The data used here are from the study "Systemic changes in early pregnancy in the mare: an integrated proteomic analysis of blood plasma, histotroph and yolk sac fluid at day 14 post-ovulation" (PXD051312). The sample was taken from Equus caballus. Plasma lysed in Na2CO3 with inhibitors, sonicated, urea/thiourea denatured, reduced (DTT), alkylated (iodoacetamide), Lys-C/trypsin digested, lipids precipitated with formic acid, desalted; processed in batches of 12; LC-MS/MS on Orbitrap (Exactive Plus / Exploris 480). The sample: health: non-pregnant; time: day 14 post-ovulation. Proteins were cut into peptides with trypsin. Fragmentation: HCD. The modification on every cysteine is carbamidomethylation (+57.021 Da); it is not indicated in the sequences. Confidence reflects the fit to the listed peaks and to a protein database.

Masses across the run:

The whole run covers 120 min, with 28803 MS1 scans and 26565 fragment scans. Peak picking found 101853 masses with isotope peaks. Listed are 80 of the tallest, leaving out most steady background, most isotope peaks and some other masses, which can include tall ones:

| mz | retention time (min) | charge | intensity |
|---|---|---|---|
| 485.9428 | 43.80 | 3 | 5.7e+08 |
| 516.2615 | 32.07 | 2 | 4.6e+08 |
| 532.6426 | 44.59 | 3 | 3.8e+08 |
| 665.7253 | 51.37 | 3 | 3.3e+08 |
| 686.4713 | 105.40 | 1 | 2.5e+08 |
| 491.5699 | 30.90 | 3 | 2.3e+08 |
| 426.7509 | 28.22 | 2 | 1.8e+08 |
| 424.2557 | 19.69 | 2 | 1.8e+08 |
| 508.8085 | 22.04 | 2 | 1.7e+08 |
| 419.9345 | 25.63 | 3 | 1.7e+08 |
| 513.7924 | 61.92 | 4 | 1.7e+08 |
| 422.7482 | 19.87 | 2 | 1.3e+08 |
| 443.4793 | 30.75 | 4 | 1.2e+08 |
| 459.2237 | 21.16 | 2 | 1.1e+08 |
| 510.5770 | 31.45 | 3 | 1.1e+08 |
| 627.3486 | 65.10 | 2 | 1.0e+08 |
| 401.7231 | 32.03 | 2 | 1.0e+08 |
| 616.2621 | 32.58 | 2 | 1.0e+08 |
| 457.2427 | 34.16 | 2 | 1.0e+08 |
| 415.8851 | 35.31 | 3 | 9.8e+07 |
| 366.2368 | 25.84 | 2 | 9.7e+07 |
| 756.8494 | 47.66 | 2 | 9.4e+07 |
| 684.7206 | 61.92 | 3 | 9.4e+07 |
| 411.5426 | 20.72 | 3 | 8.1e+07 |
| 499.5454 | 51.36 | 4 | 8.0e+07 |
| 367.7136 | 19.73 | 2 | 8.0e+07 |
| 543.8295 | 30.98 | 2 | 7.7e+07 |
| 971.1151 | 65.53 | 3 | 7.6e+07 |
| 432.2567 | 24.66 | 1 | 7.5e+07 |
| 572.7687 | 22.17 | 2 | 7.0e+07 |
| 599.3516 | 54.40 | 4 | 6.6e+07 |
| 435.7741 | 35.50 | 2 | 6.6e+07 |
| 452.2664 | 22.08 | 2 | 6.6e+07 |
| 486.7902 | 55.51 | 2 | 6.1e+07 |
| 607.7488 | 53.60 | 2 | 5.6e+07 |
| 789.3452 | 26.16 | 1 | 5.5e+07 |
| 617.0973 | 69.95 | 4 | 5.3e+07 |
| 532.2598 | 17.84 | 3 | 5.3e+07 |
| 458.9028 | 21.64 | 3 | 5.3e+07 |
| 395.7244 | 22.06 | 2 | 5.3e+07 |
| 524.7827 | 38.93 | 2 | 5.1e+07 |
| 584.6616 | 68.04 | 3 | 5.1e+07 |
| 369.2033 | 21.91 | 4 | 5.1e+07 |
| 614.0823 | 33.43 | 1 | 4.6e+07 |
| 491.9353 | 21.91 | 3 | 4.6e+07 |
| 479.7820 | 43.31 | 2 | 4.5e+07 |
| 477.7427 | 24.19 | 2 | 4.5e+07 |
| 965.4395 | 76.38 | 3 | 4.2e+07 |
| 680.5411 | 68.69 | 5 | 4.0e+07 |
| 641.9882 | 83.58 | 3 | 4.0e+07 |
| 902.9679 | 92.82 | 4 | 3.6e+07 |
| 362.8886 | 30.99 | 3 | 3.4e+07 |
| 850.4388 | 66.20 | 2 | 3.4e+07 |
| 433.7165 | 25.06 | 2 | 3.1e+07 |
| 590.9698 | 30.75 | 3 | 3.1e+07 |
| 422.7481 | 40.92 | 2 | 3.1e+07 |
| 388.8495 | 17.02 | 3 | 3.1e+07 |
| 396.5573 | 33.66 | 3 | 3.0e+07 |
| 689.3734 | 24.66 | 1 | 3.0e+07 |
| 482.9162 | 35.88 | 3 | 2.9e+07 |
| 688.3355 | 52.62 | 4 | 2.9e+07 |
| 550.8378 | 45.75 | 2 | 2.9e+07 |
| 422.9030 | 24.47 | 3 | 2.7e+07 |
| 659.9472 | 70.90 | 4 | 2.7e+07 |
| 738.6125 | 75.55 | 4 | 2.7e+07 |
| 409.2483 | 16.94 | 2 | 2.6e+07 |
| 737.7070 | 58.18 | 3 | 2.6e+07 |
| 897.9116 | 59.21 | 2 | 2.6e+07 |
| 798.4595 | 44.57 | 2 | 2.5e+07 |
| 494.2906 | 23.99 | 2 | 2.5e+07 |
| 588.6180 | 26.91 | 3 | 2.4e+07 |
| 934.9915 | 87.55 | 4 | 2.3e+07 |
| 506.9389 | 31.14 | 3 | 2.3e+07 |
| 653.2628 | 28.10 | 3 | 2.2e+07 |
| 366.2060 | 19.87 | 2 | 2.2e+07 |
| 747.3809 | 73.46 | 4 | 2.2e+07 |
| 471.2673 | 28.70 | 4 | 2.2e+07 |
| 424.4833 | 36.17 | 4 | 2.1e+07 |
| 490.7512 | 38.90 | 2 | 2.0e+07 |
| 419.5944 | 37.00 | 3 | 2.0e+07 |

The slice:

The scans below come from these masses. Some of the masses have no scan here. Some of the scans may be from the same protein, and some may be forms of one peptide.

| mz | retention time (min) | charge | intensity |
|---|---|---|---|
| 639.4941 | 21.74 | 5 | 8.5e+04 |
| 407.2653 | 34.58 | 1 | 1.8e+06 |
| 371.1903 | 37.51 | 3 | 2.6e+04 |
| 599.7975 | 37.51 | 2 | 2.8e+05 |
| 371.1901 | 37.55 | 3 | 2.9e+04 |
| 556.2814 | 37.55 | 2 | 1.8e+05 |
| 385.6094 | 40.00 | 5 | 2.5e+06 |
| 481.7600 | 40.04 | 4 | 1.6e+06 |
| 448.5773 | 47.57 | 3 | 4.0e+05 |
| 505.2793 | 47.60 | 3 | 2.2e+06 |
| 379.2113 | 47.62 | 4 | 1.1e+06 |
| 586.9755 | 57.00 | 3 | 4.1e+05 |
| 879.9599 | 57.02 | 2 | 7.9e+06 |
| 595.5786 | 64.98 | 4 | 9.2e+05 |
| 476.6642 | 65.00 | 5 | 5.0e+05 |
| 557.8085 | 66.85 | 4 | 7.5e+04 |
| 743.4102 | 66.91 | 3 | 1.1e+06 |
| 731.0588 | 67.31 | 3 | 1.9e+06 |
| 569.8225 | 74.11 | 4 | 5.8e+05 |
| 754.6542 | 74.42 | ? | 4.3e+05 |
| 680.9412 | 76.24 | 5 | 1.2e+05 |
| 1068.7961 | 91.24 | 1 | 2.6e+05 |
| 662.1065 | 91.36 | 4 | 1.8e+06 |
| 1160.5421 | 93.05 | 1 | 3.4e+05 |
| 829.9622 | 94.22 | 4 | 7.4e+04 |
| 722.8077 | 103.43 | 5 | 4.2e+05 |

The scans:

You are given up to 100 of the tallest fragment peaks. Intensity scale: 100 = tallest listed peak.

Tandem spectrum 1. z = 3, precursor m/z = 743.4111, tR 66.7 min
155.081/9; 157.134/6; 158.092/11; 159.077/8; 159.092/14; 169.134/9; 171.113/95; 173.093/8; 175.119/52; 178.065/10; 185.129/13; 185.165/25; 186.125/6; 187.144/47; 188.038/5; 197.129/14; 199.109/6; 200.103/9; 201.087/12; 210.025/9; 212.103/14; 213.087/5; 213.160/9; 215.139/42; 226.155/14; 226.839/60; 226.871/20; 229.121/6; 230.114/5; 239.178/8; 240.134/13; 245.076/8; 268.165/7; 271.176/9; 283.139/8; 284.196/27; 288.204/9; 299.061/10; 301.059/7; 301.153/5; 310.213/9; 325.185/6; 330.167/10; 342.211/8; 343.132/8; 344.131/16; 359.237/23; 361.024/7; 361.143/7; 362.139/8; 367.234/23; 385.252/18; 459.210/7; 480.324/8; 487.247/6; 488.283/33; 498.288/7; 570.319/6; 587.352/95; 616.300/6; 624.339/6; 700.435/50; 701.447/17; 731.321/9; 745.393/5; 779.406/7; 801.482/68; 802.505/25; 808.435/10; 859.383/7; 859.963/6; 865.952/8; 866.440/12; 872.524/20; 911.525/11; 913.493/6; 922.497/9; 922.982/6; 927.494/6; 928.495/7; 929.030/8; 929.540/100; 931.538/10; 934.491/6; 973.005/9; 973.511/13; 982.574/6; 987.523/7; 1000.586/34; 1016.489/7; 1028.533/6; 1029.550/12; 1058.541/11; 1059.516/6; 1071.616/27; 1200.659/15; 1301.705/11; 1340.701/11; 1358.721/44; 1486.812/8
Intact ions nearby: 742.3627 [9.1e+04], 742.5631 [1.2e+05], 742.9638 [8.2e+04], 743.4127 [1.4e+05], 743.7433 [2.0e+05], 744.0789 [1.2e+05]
Fragment assignments:
175.119,y1 +R
288.204,y2 +I
359.237,y3 +A
488.283,y4 +E
587.352,y5 +V
700.435,y6 +I
801.482,y7 +T
872.524,y8 +A
929.540,y9 +G
1000.586,y10 +A
1071.616,y11 +A
1200.659,y12 +E
1301.705,y13 +T
1358.721,y14 +G
1486.812,y15 +K
808.435,y16++ +E
865.952,y17++ +D
922.497,y18++ +I
973.005,y19++ +T
1029.550,y20++ +L
171.113,b2 +AV
284.196,b3 +L
158.092,y1-NH3
271.176,y2-NH3
342.211,y3-NH3
570.319,y5-NH3
911.525,y9-H2O
982.574,y10-H2O
1340.701,y14-H2O
913.493,y18-H2O++
367.234,b4-H2O
480.324,b5-H2O
155.081,internal AT-H2O
157.134,internal AI-CO
159.077,internal GT
173.093,internal AT
185.129,internal AI
185.165,internal VL-CO
186.125,internal KG
187.144,internal LT-CO
197.129,internal LT-H2O
200.103,internal AAG
201.087,internal EA
212.103,internal GAT-H2O
213.160,internal VL
215.139,internal LT
230.114,internal GAT
245.076,internal DE
301.153,internal AGAT
330.167,internal TID
459.210,internal TIDE
973.511,y19++ M+1
Call: AVLTIDEKGTEAAGATIVEAIR (confident, 99%)

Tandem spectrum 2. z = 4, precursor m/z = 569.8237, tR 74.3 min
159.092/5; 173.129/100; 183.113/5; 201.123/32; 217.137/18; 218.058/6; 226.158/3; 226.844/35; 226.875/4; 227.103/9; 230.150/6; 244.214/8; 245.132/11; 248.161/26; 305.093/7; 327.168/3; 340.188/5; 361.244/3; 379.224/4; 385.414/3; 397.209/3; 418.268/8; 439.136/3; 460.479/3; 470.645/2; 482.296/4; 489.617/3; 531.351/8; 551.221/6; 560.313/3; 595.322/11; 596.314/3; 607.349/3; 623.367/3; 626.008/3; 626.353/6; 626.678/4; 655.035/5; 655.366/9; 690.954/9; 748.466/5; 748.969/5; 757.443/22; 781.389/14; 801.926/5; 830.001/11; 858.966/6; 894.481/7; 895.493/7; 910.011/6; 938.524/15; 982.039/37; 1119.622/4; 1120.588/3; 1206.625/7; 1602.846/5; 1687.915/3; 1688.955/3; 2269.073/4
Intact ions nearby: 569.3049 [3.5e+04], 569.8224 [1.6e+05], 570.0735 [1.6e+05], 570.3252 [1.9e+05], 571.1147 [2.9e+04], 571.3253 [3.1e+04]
Fragment assignments:
248.161,y2 +TK
361.244,y3 +I
418.268,y4 +G
531.351,y5 +L
757.443,y7 +PE
379.224,y7++
690.954,y12++
748.466,y13++ +D
830.001,y14++ +Y
910.011,y15++ +C
938.524,y16++ +G
626.008,y16+++
982.039,y17++ +S
655.035,y17+++
201.123,b2 +LS
230.150,y2-H2O
183.113,b2-H2O
173.129,a2
218.058,internal GC
227.103,internal PE
305.093,internal SGC
340.188,internal LPE
397.209,internal PELG
655.366,y17+++ M+1
748.969,y13++ M+1
Call: LSISGCYDLKRILPELGITK (confident, 99%)

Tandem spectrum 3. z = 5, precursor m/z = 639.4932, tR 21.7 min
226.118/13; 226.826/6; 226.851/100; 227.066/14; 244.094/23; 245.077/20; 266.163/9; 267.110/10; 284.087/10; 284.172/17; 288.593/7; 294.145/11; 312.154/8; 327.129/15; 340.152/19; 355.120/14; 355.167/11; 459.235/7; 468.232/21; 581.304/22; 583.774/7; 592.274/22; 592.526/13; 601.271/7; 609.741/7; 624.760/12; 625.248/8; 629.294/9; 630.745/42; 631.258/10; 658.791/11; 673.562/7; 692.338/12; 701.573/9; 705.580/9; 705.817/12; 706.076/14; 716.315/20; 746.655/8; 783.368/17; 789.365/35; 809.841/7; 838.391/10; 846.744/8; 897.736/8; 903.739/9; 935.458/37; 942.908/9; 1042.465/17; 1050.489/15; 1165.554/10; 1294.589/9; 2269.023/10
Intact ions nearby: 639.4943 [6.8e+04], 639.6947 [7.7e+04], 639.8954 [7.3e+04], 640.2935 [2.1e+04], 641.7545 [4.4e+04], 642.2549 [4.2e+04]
Fragment assignments:
284.172,y2 +HK
581.304,y5 +PAE
935.458,y8 +PQE
468.232,y8++
658.791,y11++ +N(deam)EH
716.315,y12++ +D
2269.023,y19
789.365,y20+++ +P
245.077,b2 +ED
266.163,y2-H2O
692.338,y6-H2O
592.274,y10-H2O++
227.066,b2-H2O
340.152,b3-H2O
244.094,internal GDA
Call: EDLQGDAVPERHATKDDN(deam)EHPQEPAEHK (probable, 85%) or other (unlikely, 15%)

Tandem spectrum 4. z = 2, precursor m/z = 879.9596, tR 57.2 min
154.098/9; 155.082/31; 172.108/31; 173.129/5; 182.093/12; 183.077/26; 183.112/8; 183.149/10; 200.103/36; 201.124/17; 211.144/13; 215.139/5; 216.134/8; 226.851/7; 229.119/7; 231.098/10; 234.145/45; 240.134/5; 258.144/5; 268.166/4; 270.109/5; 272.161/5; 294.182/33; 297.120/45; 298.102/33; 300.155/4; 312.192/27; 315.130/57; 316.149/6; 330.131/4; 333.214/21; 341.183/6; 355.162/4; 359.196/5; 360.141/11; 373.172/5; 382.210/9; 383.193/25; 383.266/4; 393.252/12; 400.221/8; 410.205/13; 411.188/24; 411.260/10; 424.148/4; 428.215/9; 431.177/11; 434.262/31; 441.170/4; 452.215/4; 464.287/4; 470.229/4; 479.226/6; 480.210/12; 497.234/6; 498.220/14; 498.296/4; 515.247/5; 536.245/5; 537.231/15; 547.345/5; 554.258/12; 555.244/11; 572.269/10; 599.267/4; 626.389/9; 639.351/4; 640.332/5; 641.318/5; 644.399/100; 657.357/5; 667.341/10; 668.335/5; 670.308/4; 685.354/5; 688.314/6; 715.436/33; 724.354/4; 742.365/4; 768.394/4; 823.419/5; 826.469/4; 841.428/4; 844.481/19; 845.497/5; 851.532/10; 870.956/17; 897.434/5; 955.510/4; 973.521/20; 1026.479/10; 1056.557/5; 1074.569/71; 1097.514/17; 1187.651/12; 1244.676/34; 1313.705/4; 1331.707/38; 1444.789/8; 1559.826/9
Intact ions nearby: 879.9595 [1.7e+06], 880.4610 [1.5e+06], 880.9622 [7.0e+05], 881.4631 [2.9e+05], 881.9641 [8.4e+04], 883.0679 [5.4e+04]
Fragment assignments:
234.145,y2 +SK
333.214,y3 +V
434.262,y4 +T
547.345,y5 +L
644.399,y6 +P
715.436,y7 +A
844.481,y8 +E
973.521,y9 +E
1074.569,y10 +T
1187.651,y11 +I
1244.676,y12 +G
1331.707,y13 +S
1444.789,y14 +L
1559.826,y15 +D
200.103,b2 +QA
315.130,b3 +D
428.215,b4 +L
515.247,b5 +S
572.269,b6 +G
685.354,b7 +I
216.134,y2-H2O
626.389,y6-H2O
826.469,y8-H2O
955.510,y9-H2O
1056.557,y10-H2O
1313.705,y13-H2O
657.357,y13-H2O++
182.093,b2-H2O
183.077,b2-NH3
297.120,b3-H2O
298.102,b3-NH3
410.205,b4-H2O
411.188,b4-NH3
497.234,b5-H2O
498.220,b5-NH3
554.258,b6-H2O
555.244,b6-NH3
667.341,b7-H2O
768.394,b8-H2O
897.434,b9-H2O
1026.479,b10-H2O
1097.514,b11-H2O
172.108,a2
400.221,a4
870.956,precursor-H2O++
173.129,internal LS-CO
183.112,internal LS-H2O
183.149,internal PL-CO
201.124,internal LS
211.144,internal PL
215.139,internal IT
229.119,internal DL
231.098,internal TE
240.134,internal LSG-H2O
258.144,internal LSG
272.161,internal GIT
294.182,internal PLT-H2O
300.155,internal ADL
312.192,internal PLT
316.149,internal DLS
330.131,internal EEA
359.196,internal SGIT
360.141,internal TEE
373.172,internal DLSG
411.260,internal PLTV
431.177,internal TEEA
498.296,internal PLTVS
Call: QADLSGITEEAPLTVSK (confident, 99%)

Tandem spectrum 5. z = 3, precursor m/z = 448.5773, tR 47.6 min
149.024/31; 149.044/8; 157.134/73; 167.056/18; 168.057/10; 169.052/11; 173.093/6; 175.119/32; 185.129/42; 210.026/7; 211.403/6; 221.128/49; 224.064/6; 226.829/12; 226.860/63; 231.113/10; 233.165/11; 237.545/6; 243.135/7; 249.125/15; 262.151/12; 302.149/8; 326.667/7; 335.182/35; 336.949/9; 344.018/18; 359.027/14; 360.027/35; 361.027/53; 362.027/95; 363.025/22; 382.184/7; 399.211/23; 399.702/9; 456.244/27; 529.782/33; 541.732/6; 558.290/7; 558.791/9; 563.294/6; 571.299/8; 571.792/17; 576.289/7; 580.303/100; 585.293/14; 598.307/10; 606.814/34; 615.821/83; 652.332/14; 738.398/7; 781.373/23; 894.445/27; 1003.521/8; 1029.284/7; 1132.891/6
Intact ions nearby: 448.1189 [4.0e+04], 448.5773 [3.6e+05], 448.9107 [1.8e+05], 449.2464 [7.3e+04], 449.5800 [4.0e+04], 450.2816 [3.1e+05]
Fragment assignments:
175.119,y1 +R
262.151,y2 +S
399.211,y3 +H
335.182,y5++ +NR
399.702,y6++ +E
456.244,y7++ +L
529.782,y8++ +F
580.303,y9++ +T
615.821,y10++ +A
185.129,b2 +LA
382.184,y3-NH3
652.332,y5-NH3
326.667,y5-NH3++
781.373,y6-NH3
571.299,y9-H2O++
571.792,y9-NH3++
606.814,y10-H2O++
157.134,a2
173.093,internal AT
221.128,internal TF-CO
231.113,internal TF-H2O
243.135,internal LE
249.125,internal TF
Call: LATFLENRHSR (confident, 99%)

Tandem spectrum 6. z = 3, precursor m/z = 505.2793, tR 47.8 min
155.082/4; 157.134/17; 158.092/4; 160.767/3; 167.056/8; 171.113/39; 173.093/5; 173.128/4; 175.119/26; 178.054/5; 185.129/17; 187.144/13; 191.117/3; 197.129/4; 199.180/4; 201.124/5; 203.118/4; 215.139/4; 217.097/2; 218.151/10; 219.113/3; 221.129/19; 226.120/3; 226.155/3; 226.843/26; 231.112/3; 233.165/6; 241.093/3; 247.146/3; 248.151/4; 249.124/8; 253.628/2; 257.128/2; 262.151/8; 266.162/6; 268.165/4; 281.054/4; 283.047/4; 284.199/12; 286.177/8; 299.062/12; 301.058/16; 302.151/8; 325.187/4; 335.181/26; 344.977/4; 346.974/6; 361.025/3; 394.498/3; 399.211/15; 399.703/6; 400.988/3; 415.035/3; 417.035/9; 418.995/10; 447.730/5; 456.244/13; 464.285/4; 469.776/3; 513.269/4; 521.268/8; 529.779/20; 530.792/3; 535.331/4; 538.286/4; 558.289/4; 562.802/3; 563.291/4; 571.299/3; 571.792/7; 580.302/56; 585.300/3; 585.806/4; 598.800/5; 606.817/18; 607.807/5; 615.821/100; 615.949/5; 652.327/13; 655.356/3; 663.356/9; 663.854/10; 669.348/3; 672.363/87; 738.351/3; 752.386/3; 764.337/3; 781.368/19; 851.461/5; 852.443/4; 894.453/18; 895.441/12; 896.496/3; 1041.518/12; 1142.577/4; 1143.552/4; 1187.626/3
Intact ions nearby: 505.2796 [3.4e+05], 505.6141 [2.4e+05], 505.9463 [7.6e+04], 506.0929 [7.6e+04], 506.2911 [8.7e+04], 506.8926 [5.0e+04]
Relative to scan 5, the neutral mass is about 170.11 Da heavier. The two peak together, so the shorter may have broken off the longer in the ion source. Recurring here: scan 5's y2, y3, y5++, y6++, y7++, y8++, y9++ and y10++.
Fragment assignments:
175.119,y1 +R
262.151,y2 +S
399.211,y3 +H
335.181,y5++ +NR
399.703,y6++ +E
456.244,y7++ +L
529.779,y8++ +F
580.302,y9++ +T
615.821,y10++ +A
672.363,y11++ +L
171.113,b2 +GI
284.199,b3 +L
158.092,y1-NH3
538.286,y4-NH3
652.327,y5-NH3
781.368,y6-NH3
894.453,y7-NH3
447.730,y7-NH3++
1041.518,y8-NH3
521.268,y8-NH3++
1142.577,y9-NH3
571.299,y9-H2O++
571.792,y9-NH3++
606.817,y10-H2O++
663.356,y11-H2O++
663.854,y11-NH3++
155.082,internal AT-H2O
157.134,internal LA-CO
173.093,internal AT
185.129,internal LA
221.129,internal TF-CO
231.112,internal TF-H2O
249.124,internal TF
268.165,internal LAT-H2O
286.177,internal LAT
Call: GILATFLENRHSR (confident, 99%)

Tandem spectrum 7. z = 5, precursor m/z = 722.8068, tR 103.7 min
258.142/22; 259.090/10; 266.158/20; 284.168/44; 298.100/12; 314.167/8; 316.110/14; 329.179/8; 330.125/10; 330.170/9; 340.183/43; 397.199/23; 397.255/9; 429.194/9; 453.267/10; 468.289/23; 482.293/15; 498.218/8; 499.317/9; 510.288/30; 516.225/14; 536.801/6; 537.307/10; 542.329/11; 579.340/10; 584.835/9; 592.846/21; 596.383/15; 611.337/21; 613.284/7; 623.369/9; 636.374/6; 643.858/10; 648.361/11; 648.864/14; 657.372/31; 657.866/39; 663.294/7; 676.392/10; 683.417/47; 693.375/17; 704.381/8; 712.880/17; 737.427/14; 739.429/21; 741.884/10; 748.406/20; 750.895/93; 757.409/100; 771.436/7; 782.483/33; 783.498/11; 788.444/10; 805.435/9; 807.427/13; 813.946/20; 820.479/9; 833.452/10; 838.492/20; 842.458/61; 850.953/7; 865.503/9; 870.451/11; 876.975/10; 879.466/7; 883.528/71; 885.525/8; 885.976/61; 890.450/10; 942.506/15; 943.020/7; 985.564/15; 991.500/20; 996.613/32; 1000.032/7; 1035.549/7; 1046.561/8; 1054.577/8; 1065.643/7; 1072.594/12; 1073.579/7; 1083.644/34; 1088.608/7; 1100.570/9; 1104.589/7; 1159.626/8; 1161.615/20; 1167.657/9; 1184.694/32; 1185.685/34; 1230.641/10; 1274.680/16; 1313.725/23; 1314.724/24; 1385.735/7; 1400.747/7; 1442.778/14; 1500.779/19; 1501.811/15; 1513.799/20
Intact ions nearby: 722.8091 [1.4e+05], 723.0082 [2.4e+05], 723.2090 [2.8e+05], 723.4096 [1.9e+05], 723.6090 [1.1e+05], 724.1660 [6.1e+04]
Fragment assignments:
284.168,y2 +HK
397.255,y3 +L
468.289,y4 +A
596.383,y5 +K
683.417,y6 +S
782.483,y7 +V
883.528,y8 +T
996.613,y9 +L
1083.644,y10 +S
542.329,y10++
1184.694,y11 +T
592.846,y11++
1313.725,y12 +E
657.372,y12++
1442.778,y13 +E
1513.799,y14 +A
757.409,y14++
813.946,y15++ +I
842.458,y16++ +G
885.976,y17++ +S
942.506,y18++ +L
1000.032,y19++ +D
1035.549,y20++ +A
453.267,b4
623.369,b6 +LG
266.158,y2-H2O
865.503,y8-H2O
1065.643,y10-H2O
1167.657,y11-NH3
648.361,y12-H2O++
648.864,y12-NH3++
712.880,y13-H2O++
748.406,y14-H2O++
805.435,y15-NH3++
833.452,y16-H2O++
876.975,y17-H2O++
991.500,y19-NH3++
258.142,internal LSG
259.090,internal EE
298.100,internal EAD-H2O
314.167,internal LEA
316.110,internal EAD
329.179,internal SGIA
330.125,internal AEE
340.183,internal LPE
429.194,internal LEAD
510.288,internal PELGI
611.337,internal PELGIT
1314.724,y12 M+1
Call: ILPELGITKVFSLEADLSGIAEETSLTVSKALHK (confident, 99%)

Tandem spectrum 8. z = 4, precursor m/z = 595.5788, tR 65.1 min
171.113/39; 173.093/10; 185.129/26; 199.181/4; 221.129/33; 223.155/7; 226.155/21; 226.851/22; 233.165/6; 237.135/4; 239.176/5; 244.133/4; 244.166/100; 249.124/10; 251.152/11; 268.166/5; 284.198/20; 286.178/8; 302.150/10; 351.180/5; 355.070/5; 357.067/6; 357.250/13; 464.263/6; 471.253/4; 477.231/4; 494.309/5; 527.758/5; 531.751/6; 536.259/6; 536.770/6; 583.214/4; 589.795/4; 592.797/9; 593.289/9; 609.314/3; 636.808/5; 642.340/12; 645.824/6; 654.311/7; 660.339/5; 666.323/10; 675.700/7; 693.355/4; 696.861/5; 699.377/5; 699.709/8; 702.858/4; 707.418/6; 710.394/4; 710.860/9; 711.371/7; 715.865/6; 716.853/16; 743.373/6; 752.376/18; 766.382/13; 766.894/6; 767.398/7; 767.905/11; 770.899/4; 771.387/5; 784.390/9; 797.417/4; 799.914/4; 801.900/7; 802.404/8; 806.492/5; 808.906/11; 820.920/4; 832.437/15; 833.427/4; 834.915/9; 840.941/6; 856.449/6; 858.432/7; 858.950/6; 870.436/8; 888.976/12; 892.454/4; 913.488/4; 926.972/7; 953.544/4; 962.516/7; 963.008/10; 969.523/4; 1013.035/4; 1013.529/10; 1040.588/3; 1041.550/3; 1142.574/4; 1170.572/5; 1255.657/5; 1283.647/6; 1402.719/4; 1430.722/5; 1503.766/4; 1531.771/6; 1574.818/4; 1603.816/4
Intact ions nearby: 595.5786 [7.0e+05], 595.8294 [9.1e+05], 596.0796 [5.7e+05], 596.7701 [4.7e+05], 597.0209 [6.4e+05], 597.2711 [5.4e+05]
Fragment assignments:
244.166,y2 +PK
357.250,y3 +L
494.309,y4 +H
707.418,y6 +NV
806.492,y7 +V
953.544,y8 +F
1040.588,y9 +S
767.905,y13++
832.437,y14++ +E
888.976,y15++ +L
962.516,y16++ +F
1013.035,y17++ +T
675.700,y17+++
699.377,y18+++ +A
171.113,b2 +GI
284.198,b3 +L
226.155,y2-H2O
268.166,internal LAT-H2O
286.178,internal LAT
351.180,internal NVH
464.263,internal NVHL
699.709,y18+++ M+1
1013.529,y17++ M+1
Call: GILATFLENRHSSFVNVHLPK (confident, 99%)

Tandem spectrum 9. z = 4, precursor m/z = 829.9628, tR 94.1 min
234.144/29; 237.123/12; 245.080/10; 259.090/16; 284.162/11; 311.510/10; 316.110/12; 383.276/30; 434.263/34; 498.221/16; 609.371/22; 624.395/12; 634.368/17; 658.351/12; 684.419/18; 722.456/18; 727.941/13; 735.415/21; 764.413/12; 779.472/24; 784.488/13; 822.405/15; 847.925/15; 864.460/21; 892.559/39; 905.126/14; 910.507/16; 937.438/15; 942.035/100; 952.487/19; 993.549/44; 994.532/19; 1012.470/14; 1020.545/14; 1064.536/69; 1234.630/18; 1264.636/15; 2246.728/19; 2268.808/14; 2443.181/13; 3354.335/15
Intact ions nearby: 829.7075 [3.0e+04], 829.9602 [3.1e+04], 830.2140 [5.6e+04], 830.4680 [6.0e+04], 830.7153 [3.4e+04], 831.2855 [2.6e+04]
Fragment assignments:
234.144,y2 +SK
434.263,y4 +TV
634.368,y6 +SL
735.415,y7 +T
864.460,y8 +E
1064.536,y10 +AE
1234.630,y12 +GI
383.276,b3 +RIL
609.371,b5 +PE
722.456,b6 +L
779.472,b7 +G
892.559,b8 +I
684.419,b12++
727.941,b13++ +S
784.488,b14++ +L
942.035,b17++ +EAD
259.090,internal EE
316.110,internal EAD
Call: RILPELGITKVFSLEADLSGIAEETSLTVSK (confident, 99%)

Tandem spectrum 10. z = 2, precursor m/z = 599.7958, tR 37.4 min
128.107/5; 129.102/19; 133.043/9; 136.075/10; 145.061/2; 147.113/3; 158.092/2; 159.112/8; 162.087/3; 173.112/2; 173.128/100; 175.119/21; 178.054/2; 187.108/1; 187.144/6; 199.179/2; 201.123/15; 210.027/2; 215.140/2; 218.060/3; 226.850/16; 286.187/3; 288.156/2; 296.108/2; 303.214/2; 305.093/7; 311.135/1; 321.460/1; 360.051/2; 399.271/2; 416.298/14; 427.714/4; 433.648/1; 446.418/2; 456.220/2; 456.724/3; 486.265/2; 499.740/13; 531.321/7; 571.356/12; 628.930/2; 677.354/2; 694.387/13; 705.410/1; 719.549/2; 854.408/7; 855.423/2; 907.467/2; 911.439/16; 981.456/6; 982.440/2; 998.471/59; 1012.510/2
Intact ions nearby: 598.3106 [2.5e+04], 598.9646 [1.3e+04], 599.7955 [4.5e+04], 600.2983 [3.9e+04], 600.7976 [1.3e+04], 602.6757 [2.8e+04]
Fragment assignments:
175.119,y1 +R
303.214,y2 +K
416.298,y3 +L
531.321,y4 +D
694.387,y5 +Y
427.714,y6++ +C
911.439,y7 +G
456.220,y7++
998.471,y8 +S
499.740,y8++
201.123,b2 +SI
288.156,b3 +S
158.092,y1-NH3
286.187,y2-NH3
399.271,y3-NH3
677.354,y5-NH3
173.128,a2
145.061,internal SG
218.060,internal GC
305.093,internal SGC
133.043,imm. C(cam)
136.075,imm. Y
Call: SISGCYDLKR (confident, 99%)

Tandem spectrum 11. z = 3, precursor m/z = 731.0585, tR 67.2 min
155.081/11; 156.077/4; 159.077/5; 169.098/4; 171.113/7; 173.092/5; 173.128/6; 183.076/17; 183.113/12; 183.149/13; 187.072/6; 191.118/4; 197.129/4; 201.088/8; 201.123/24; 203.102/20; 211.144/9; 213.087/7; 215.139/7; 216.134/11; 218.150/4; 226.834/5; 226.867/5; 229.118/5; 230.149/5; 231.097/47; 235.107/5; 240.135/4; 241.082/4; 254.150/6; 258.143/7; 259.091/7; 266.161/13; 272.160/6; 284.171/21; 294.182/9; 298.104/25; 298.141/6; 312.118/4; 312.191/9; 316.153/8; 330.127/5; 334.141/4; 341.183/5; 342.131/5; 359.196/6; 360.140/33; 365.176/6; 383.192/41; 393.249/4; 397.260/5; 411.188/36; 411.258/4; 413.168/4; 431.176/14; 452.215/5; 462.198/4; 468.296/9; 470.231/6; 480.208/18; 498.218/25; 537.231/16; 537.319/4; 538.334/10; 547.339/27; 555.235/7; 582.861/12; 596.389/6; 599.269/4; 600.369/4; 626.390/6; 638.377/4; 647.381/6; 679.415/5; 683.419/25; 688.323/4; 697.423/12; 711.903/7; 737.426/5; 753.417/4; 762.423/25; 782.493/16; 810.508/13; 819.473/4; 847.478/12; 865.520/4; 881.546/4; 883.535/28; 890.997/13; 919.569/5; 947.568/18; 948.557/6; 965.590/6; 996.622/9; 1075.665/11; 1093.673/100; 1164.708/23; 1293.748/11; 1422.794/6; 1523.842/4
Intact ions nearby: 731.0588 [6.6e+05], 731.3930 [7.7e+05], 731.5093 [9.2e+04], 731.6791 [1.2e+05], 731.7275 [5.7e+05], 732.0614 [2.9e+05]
Fragment assignments:
284.171,y2 +HK
397.260,y3 +L
468.296,y4 +A
596.389,y5 +K
683.419,y6 +S
782.493,y7 +V
883.535,y8 +T
996.622,y9 +L
1093.673,y10 +P
547.339,y10++
1164.708,y11 +A
582.861,y11++
1293.748,y12 +E
647.381,y12++
1422.794,y13 +E
711.903,y13++
1523.842,y14 +T
762.423,y14++
847.478,y16++ +GI
890.997,y17++ +S
183.076,b2 +(pyro)-QA
298.104,b3 +D
411.188,b4 +L
498.218,b5 +S
555.235,b6 +G
266.161,y2-H2O
865.520,y8-H2O
1075.665,y10-H2O
538.334,y10-H2O++
638.377,y12-H2O++
753.417,y14-H2O++
480.208,b5-H2O
537.231,b6-H2O
155.081,a2
383.192,a4
159.077,internal AD-CO
169.098,internal AP
171.113,internal GI
173.092,internal EA-CO
173.128,internal LS-CO
183.113,internal LS-H2O
183.149,internal PL-CO
187.072,internal AD
197.129,internal IT-H2O
201.088,internal EA
201.123,internal LS
203.102,internal TE-CO
211.144,internal PL
213.087,internal TE-H2O
215.139,internal IT
216.134,internal SK
229.118,internal DL
231.097,internal TE
240.135,internal LSG-H2O
241.082,internal EE-H2O
254.150,internal GIT-H2O
258.143,internal LSG
259.091,internal EE
272.160,internal GIT
294.182,internal PLT-H2O
298.141,internal EAP
312.118,internal EEA-H2O
312.191,internal PLT
316.153,internal DLS
330.127,internal EEA
342.131,internal TEE-H2O
359.196,internal SGIT
360.140,internal TEE
411.258,internal PLTV
431.176,internal TEEA
626.390,internal PLTVSK
Call: (pyro)-QADLSGITEEAPLTVSKALHK (confident, 99%)

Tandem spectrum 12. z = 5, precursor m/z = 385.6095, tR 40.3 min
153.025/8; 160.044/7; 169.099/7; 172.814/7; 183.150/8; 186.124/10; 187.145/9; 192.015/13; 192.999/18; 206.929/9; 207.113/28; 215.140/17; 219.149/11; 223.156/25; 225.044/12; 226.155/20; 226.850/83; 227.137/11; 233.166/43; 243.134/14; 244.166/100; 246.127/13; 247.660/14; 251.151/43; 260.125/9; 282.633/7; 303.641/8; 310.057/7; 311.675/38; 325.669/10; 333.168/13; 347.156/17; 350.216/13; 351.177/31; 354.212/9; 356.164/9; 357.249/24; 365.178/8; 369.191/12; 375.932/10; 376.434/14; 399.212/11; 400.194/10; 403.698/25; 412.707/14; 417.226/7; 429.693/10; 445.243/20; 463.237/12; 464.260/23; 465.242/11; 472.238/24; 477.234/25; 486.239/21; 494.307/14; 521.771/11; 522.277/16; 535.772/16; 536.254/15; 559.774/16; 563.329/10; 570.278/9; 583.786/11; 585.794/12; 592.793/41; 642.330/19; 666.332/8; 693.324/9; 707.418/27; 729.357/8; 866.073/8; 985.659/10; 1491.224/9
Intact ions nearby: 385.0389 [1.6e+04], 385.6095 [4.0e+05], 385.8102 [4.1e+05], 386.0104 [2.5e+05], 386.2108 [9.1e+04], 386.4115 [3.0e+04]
Against scan 8, the neutral mass is about 455.27 Da lighter. Shared peaks include that scan's y2, y3, y4 and y6.
Fragment assignments:
244.166,y2 +PK
357.249,y3 +L
494.307,y4 +H
247.660,y4++
707.418,y6 +NV
354.212,y6++
399.212,b6++
486.239,b8++ +SS
559.774,b9++ +F
666.332,b11++ +VN
226.155,y2-H2O
227.137,y2-NH3
642.330,b5-H2O
477.234,b8-H2O++
233.166,a2
350.216,internal VHL
351.177,internal NVH
400.194,internal ENR
464.260,internal NVHL
Call: FLENRHSSFVNVHLPK (confident, 99%)

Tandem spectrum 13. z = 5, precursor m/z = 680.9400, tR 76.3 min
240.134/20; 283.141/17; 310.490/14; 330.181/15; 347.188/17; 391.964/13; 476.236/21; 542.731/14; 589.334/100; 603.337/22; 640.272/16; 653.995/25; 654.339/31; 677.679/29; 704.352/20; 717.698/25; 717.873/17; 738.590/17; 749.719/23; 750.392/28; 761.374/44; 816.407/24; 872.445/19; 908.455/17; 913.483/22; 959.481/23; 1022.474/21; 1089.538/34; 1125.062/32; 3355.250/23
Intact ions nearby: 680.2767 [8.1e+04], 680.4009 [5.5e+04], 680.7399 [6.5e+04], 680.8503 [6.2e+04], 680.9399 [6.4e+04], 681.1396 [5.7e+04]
Fragment assignments:
347.188,y3 +EAK
476.236,y4 +E
704.352,y6 +DI
761.374,y7 +G
1022.474,y9 +NF
872.445,b14++
653.995,b16+++ +SE
677.679,b17+++ +A
1089.538,b18++ +F
Call: LVDKFQEDIKNLYHSEAFSINFGDIEEAK as its M+1 isotope (probable, 85%) or other (unlikely, 15%)

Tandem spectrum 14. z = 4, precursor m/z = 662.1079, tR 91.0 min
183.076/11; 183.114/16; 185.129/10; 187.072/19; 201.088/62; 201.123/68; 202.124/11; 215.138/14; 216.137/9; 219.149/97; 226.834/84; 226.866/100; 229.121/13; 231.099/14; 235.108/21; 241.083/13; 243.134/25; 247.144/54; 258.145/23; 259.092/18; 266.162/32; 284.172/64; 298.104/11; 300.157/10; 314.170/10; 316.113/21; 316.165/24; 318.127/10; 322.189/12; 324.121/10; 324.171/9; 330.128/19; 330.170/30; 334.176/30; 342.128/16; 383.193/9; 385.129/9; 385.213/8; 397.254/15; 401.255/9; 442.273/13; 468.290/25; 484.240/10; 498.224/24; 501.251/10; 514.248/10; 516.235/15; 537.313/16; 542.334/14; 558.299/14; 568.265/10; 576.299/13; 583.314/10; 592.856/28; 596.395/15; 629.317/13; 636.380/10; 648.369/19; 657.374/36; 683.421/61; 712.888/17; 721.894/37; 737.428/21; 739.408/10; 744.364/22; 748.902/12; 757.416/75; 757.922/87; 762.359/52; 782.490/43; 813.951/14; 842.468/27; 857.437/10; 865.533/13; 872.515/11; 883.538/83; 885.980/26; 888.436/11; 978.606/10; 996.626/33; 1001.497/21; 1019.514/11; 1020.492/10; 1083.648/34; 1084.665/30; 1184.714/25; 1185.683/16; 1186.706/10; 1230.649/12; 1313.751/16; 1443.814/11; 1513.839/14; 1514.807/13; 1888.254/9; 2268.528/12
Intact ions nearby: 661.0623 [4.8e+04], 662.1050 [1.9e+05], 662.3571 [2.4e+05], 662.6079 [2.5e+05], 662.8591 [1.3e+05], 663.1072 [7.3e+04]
Against scan 7, this peptide measures about 964.60 Da lighter. The peaks in common include that scan's y11, y11++, y12, y12++, y14++, y15++, y16++ and y17++.
Fragment assignments:
284.172,y2 +HK
397.254,y3 +L
468.290,y4 +A
596.395,y5 +K
683.421,y6 +S
782.490,y7 +V
883.538,y8 +T
442.273,y8++
996.626,y9 +L
1083.648,y10 +S
542.334,y10++
1184.714,y11 +T
592.856,y11++
1313.751,y12 +E
657.374,y12++
721.894,y13++ +E
1513.839,y14 +A
757.416,y14++
813.951,y15++ +I
842.468,y16++ +G
885.980,y17++ +S
247.144,b2 +VF
334.176,b3 +S
576.299,b5 +LE
762.359,b7 +AD
1019.514,b10 +LSG
266.162,y2-H2O
865.533,y8-H2O
978.606,y9-H2O
648.369,y12-H2O++
712.888,y13-H2O++
748.902,y14-NH3++
316.165,b3-H2O
558.299,b5-H2O
744.364,b7-H2O
857.437,b8-H2O
1001.497,b10-H2O
219.149,a2
183.076,internal EA-H2O
183.114,internal SL-H2O
185.129,internal IA
187.072,internal AD
201.088,internal EA
201.123,internal SL
215.138,internal LT
216.137,internal SK
231.099,internal ET
235.108,internal FS
241.083,internal EE-H2O
243.134,internal LE
258.145,internal LSG
259.092,internal EE
298.104,internal EAD-H2O
300.157,internal ADL
314.170,internal LEA
316.113,internal EAD
322.189,internal ALH
330.128,internal AEE
202.124,internal SL M+1
757.922,y14++ M+1
Call: VFSLEADLSGIAEETSLTVSKALHK (confident, 99%)

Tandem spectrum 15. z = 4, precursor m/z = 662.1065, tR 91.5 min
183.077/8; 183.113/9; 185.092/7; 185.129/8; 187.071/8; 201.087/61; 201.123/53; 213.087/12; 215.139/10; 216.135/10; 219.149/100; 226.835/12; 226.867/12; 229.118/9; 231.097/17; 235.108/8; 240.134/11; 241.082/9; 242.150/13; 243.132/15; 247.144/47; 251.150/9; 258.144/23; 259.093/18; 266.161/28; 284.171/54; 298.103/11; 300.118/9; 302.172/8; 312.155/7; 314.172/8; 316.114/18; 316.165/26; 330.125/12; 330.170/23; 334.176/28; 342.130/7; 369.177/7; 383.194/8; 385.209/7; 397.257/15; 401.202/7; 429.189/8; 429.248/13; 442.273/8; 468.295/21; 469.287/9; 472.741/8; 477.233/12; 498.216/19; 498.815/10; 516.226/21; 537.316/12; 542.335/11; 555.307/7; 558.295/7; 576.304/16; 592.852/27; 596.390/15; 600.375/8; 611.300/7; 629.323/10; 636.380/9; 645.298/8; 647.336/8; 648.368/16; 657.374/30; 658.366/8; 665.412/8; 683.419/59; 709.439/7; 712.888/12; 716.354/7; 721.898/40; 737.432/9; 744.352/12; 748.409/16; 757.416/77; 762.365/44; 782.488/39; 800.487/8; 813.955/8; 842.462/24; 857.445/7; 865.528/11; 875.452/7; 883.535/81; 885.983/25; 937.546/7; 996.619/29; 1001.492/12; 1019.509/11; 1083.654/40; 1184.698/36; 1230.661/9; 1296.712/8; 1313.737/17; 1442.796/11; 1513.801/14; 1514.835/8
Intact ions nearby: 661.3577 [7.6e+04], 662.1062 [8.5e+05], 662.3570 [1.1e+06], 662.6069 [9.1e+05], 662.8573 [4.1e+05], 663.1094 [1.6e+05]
The same precursor as scan 14. Shared peaks include that scan's y11++, y12, y12++, y13++, y14++, y15++, y16++ and y17++.
Fragment assignments:
284.171,y2 +HK
397.257,y3 +L
468.295,y4 +A
596.390,y5 +K
683.419,y6 +S
782.488,y7 +V
883.535,y8 +T
442.273,y8++
996.619,y9 +L
498.815,y9++
1083.654,y10 +S
542.335,y10++
1184.698,y11 +T
592.852,y11++
1313.737,y12 +E
657.374,y12++
1442.796,y13 +E
721.898,y13++
1513.801,y14 +A
757.416,y14++
813.955,y15++ +I
842.462,y16++ +G
885.983,y17++ +S
247.144,b2 +VF
334.176,b3 +S
576.304,b5 +LE
647.336,b6 +A
762.365,b7 +D
875.452,b8 +L
1019.509,b10 +SG
266.161,y2-H2O
665.412,y6-H2O
865.528,y8-H2O
1296.712,y12-NH3
648.368,y12-H2O++
712.888,y13-H2O++
748.409,y14-H2O++
316.165,b3-H2O
429.248,b4-H2O
558.295,b5-H2O
629.323,b6-H2O
744.352,b7-H2O
857.445,b8-H2O
1001.492,b10-H2O
219.149,a2
183.077,internal EA-H2O
183.113,internal SL-H2O
185.129,internal IA
187.071,internal AD
201.087,internal EA
201.123,internal SL
213.087,internal ET-H2O
215.139,internal LT
216.135,internal SK
229.118,internal DL
231.097,internal ET
235.108,internal FS
240.134,internal LSG-H2O
241.082,internal EE-H2O
242.150,internal GIA
243.132,internal LE
251.150,internal LH
258.144,internal LSG
259.093,internal EE
298.103,internal EAD-H2O
302.172,internal TSL
314.172,internal LEA
316.114,internal EAD
401.202,internal SLEA
477.233,internal FSLE
Call: VFSLEADLSGIAEETSLTVSKALHK (confident, 99%)

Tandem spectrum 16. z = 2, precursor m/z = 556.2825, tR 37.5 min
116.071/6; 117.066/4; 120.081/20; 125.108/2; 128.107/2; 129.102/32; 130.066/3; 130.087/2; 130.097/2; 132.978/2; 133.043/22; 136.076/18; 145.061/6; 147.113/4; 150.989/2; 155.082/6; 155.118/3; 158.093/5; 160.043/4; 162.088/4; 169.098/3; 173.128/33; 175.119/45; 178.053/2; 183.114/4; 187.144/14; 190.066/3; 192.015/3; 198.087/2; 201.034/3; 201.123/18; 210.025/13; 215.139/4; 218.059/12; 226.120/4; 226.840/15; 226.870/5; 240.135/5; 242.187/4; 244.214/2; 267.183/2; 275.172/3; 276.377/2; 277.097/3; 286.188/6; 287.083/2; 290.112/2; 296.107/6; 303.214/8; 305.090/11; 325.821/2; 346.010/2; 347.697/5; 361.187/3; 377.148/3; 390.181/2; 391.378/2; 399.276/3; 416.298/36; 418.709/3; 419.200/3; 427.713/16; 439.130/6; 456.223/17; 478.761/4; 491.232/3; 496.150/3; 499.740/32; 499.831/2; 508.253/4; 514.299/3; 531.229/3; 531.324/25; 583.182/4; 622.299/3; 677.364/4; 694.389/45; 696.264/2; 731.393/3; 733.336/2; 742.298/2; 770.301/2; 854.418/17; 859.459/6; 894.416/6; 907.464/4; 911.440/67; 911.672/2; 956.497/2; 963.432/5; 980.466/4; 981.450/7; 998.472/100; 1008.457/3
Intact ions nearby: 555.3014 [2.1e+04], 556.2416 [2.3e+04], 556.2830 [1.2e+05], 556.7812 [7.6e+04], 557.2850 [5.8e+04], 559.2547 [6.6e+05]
Relative to scan 10, this peptide measures about 87.03 Da lighter. Shared peaks include that scan's y3, y4, y5, y6++, y7, y7++, y8 and y8++. Shifted by that mass: scan 10's b3 to 201.123 (b2 here).
Fragment assignments:
175.119,y1 +R
303.214,y2 +K
416.298,y3 +L
531.324,y4 +D
694.389,y5 +Y
347.697,y5++
854.418,y6 +C
427.713,y6++
911.440,y7 +G
456.223,y7++
998.472,y8 +S
499.740,y8++
201.123,b2 +IS
696.264,b6
158.093,y1-NH3
286.188,y2-NH3
399.276,y3-NH3
514.299,y4-NH3
677.364,y5-NH3
418.709,y6-H2O++
419.200,y6-NH3++
894.416,y7-NH3
980.466,y8-H2O
981.450,y8-NH3
183.114,b2-H2O
240.135,b3-H2O
173.128,a2
117.066,internal SG-CO
145.061,internal SG
190.066,internal GC-CO
218.059,internal GC
242.187,internal LK
287.083,internal SGC-H2O
305.090,internal SGC
439.130,internal CYD
496.150,internal GCYD
133.043,imm. C(cam)
136.076,imm. Y
Call: ISGCYDLKR (confident, 99%)

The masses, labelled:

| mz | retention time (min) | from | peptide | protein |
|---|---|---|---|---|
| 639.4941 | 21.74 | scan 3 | EDLQGDAVPERHATKDDN(deam)EHPQEPAEHK | SERPINA1 |
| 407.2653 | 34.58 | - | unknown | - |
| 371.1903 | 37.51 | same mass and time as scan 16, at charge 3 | ISGCYDLKR | SERPINA1 |
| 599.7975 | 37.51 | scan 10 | SISGCYDLKR | SERPINA1 |
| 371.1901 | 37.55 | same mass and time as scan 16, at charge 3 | ISGCYDLKR | SERPINA1 |
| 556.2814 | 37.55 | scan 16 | ISGCYDLKR | SERPINA1 |
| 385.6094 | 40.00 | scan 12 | FLENRHSSFVNVHLPK | a variant or close relative of SERPINA1 |
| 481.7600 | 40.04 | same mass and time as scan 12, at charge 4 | FLENRHSSFVNVHLPK | a variant or close relative of SERPINA1 |
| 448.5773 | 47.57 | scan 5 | LATFLENRHSR | SERPINA1 |
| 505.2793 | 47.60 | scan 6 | GILATFLENRHSR | SERPINA1 |
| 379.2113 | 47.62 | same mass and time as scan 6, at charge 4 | GILATFLENRHSR | SERPINA1 |
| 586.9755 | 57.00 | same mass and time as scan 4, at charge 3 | QADLSGITEEAPLTVSK | a variant or close relative of SERPINA1 |
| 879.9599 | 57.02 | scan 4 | QADLSGITEEAPLTVSK | a variant or close relative of SERPINA1 |
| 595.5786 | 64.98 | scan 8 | GILATFLENRHSSFVNVHLPK | a variant or close relative of SERPINA1 |
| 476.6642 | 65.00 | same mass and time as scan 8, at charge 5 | GILATFLENRHSSFVNVHLPK | a variant or close relative of SERPINA1 |
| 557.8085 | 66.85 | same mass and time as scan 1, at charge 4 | AVLTIDEKGTEAAGATIVEAIR | a variant or close relative of SERPINA1 |
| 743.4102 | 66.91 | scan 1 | AVLTIDEKGTEAAGATIVEAIR | a variant or close relative of SERPINA1 |
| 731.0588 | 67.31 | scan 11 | (pyro)-QADLSGITEEAPLTVSKALHK | a variant or close relative of SERPINA1 |
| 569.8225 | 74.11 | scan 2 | LSISGCYDLKRILPELGITK | SERPINA1 |
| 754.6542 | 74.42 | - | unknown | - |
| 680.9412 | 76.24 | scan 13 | LVDKFQEDIKNLYHSEAFSINFGDIEEAK as its M+1 isotope | a variant or close relative of SERPINA1 |
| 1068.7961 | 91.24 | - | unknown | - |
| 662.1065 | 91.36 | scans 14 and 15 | VFSLEADLSGIAEETSLTVSKALHK | a variant or close relative of SERPINA1 |
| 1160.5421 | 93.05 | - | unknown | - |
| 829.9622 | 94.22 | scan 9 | RILPELGITKVFSLEADLSGIAEETSLTVSK | a variant or close relative of SERPINA1 |
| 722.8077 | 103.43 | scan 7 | ILPELGITKVFSLEADLSGIAEETSLTVSKALHK | a variant or close relative of SERPINA1 |

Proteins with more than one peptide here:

- Scans 1, 2, 3, 4, 5, 6, 7, 8, 9, 10, 11, 12, 13, 14, 15 and 16: 15 peptides of Serpin family A member 1 (SERPINA1, A0A5F5PRE7) or of its close relatives.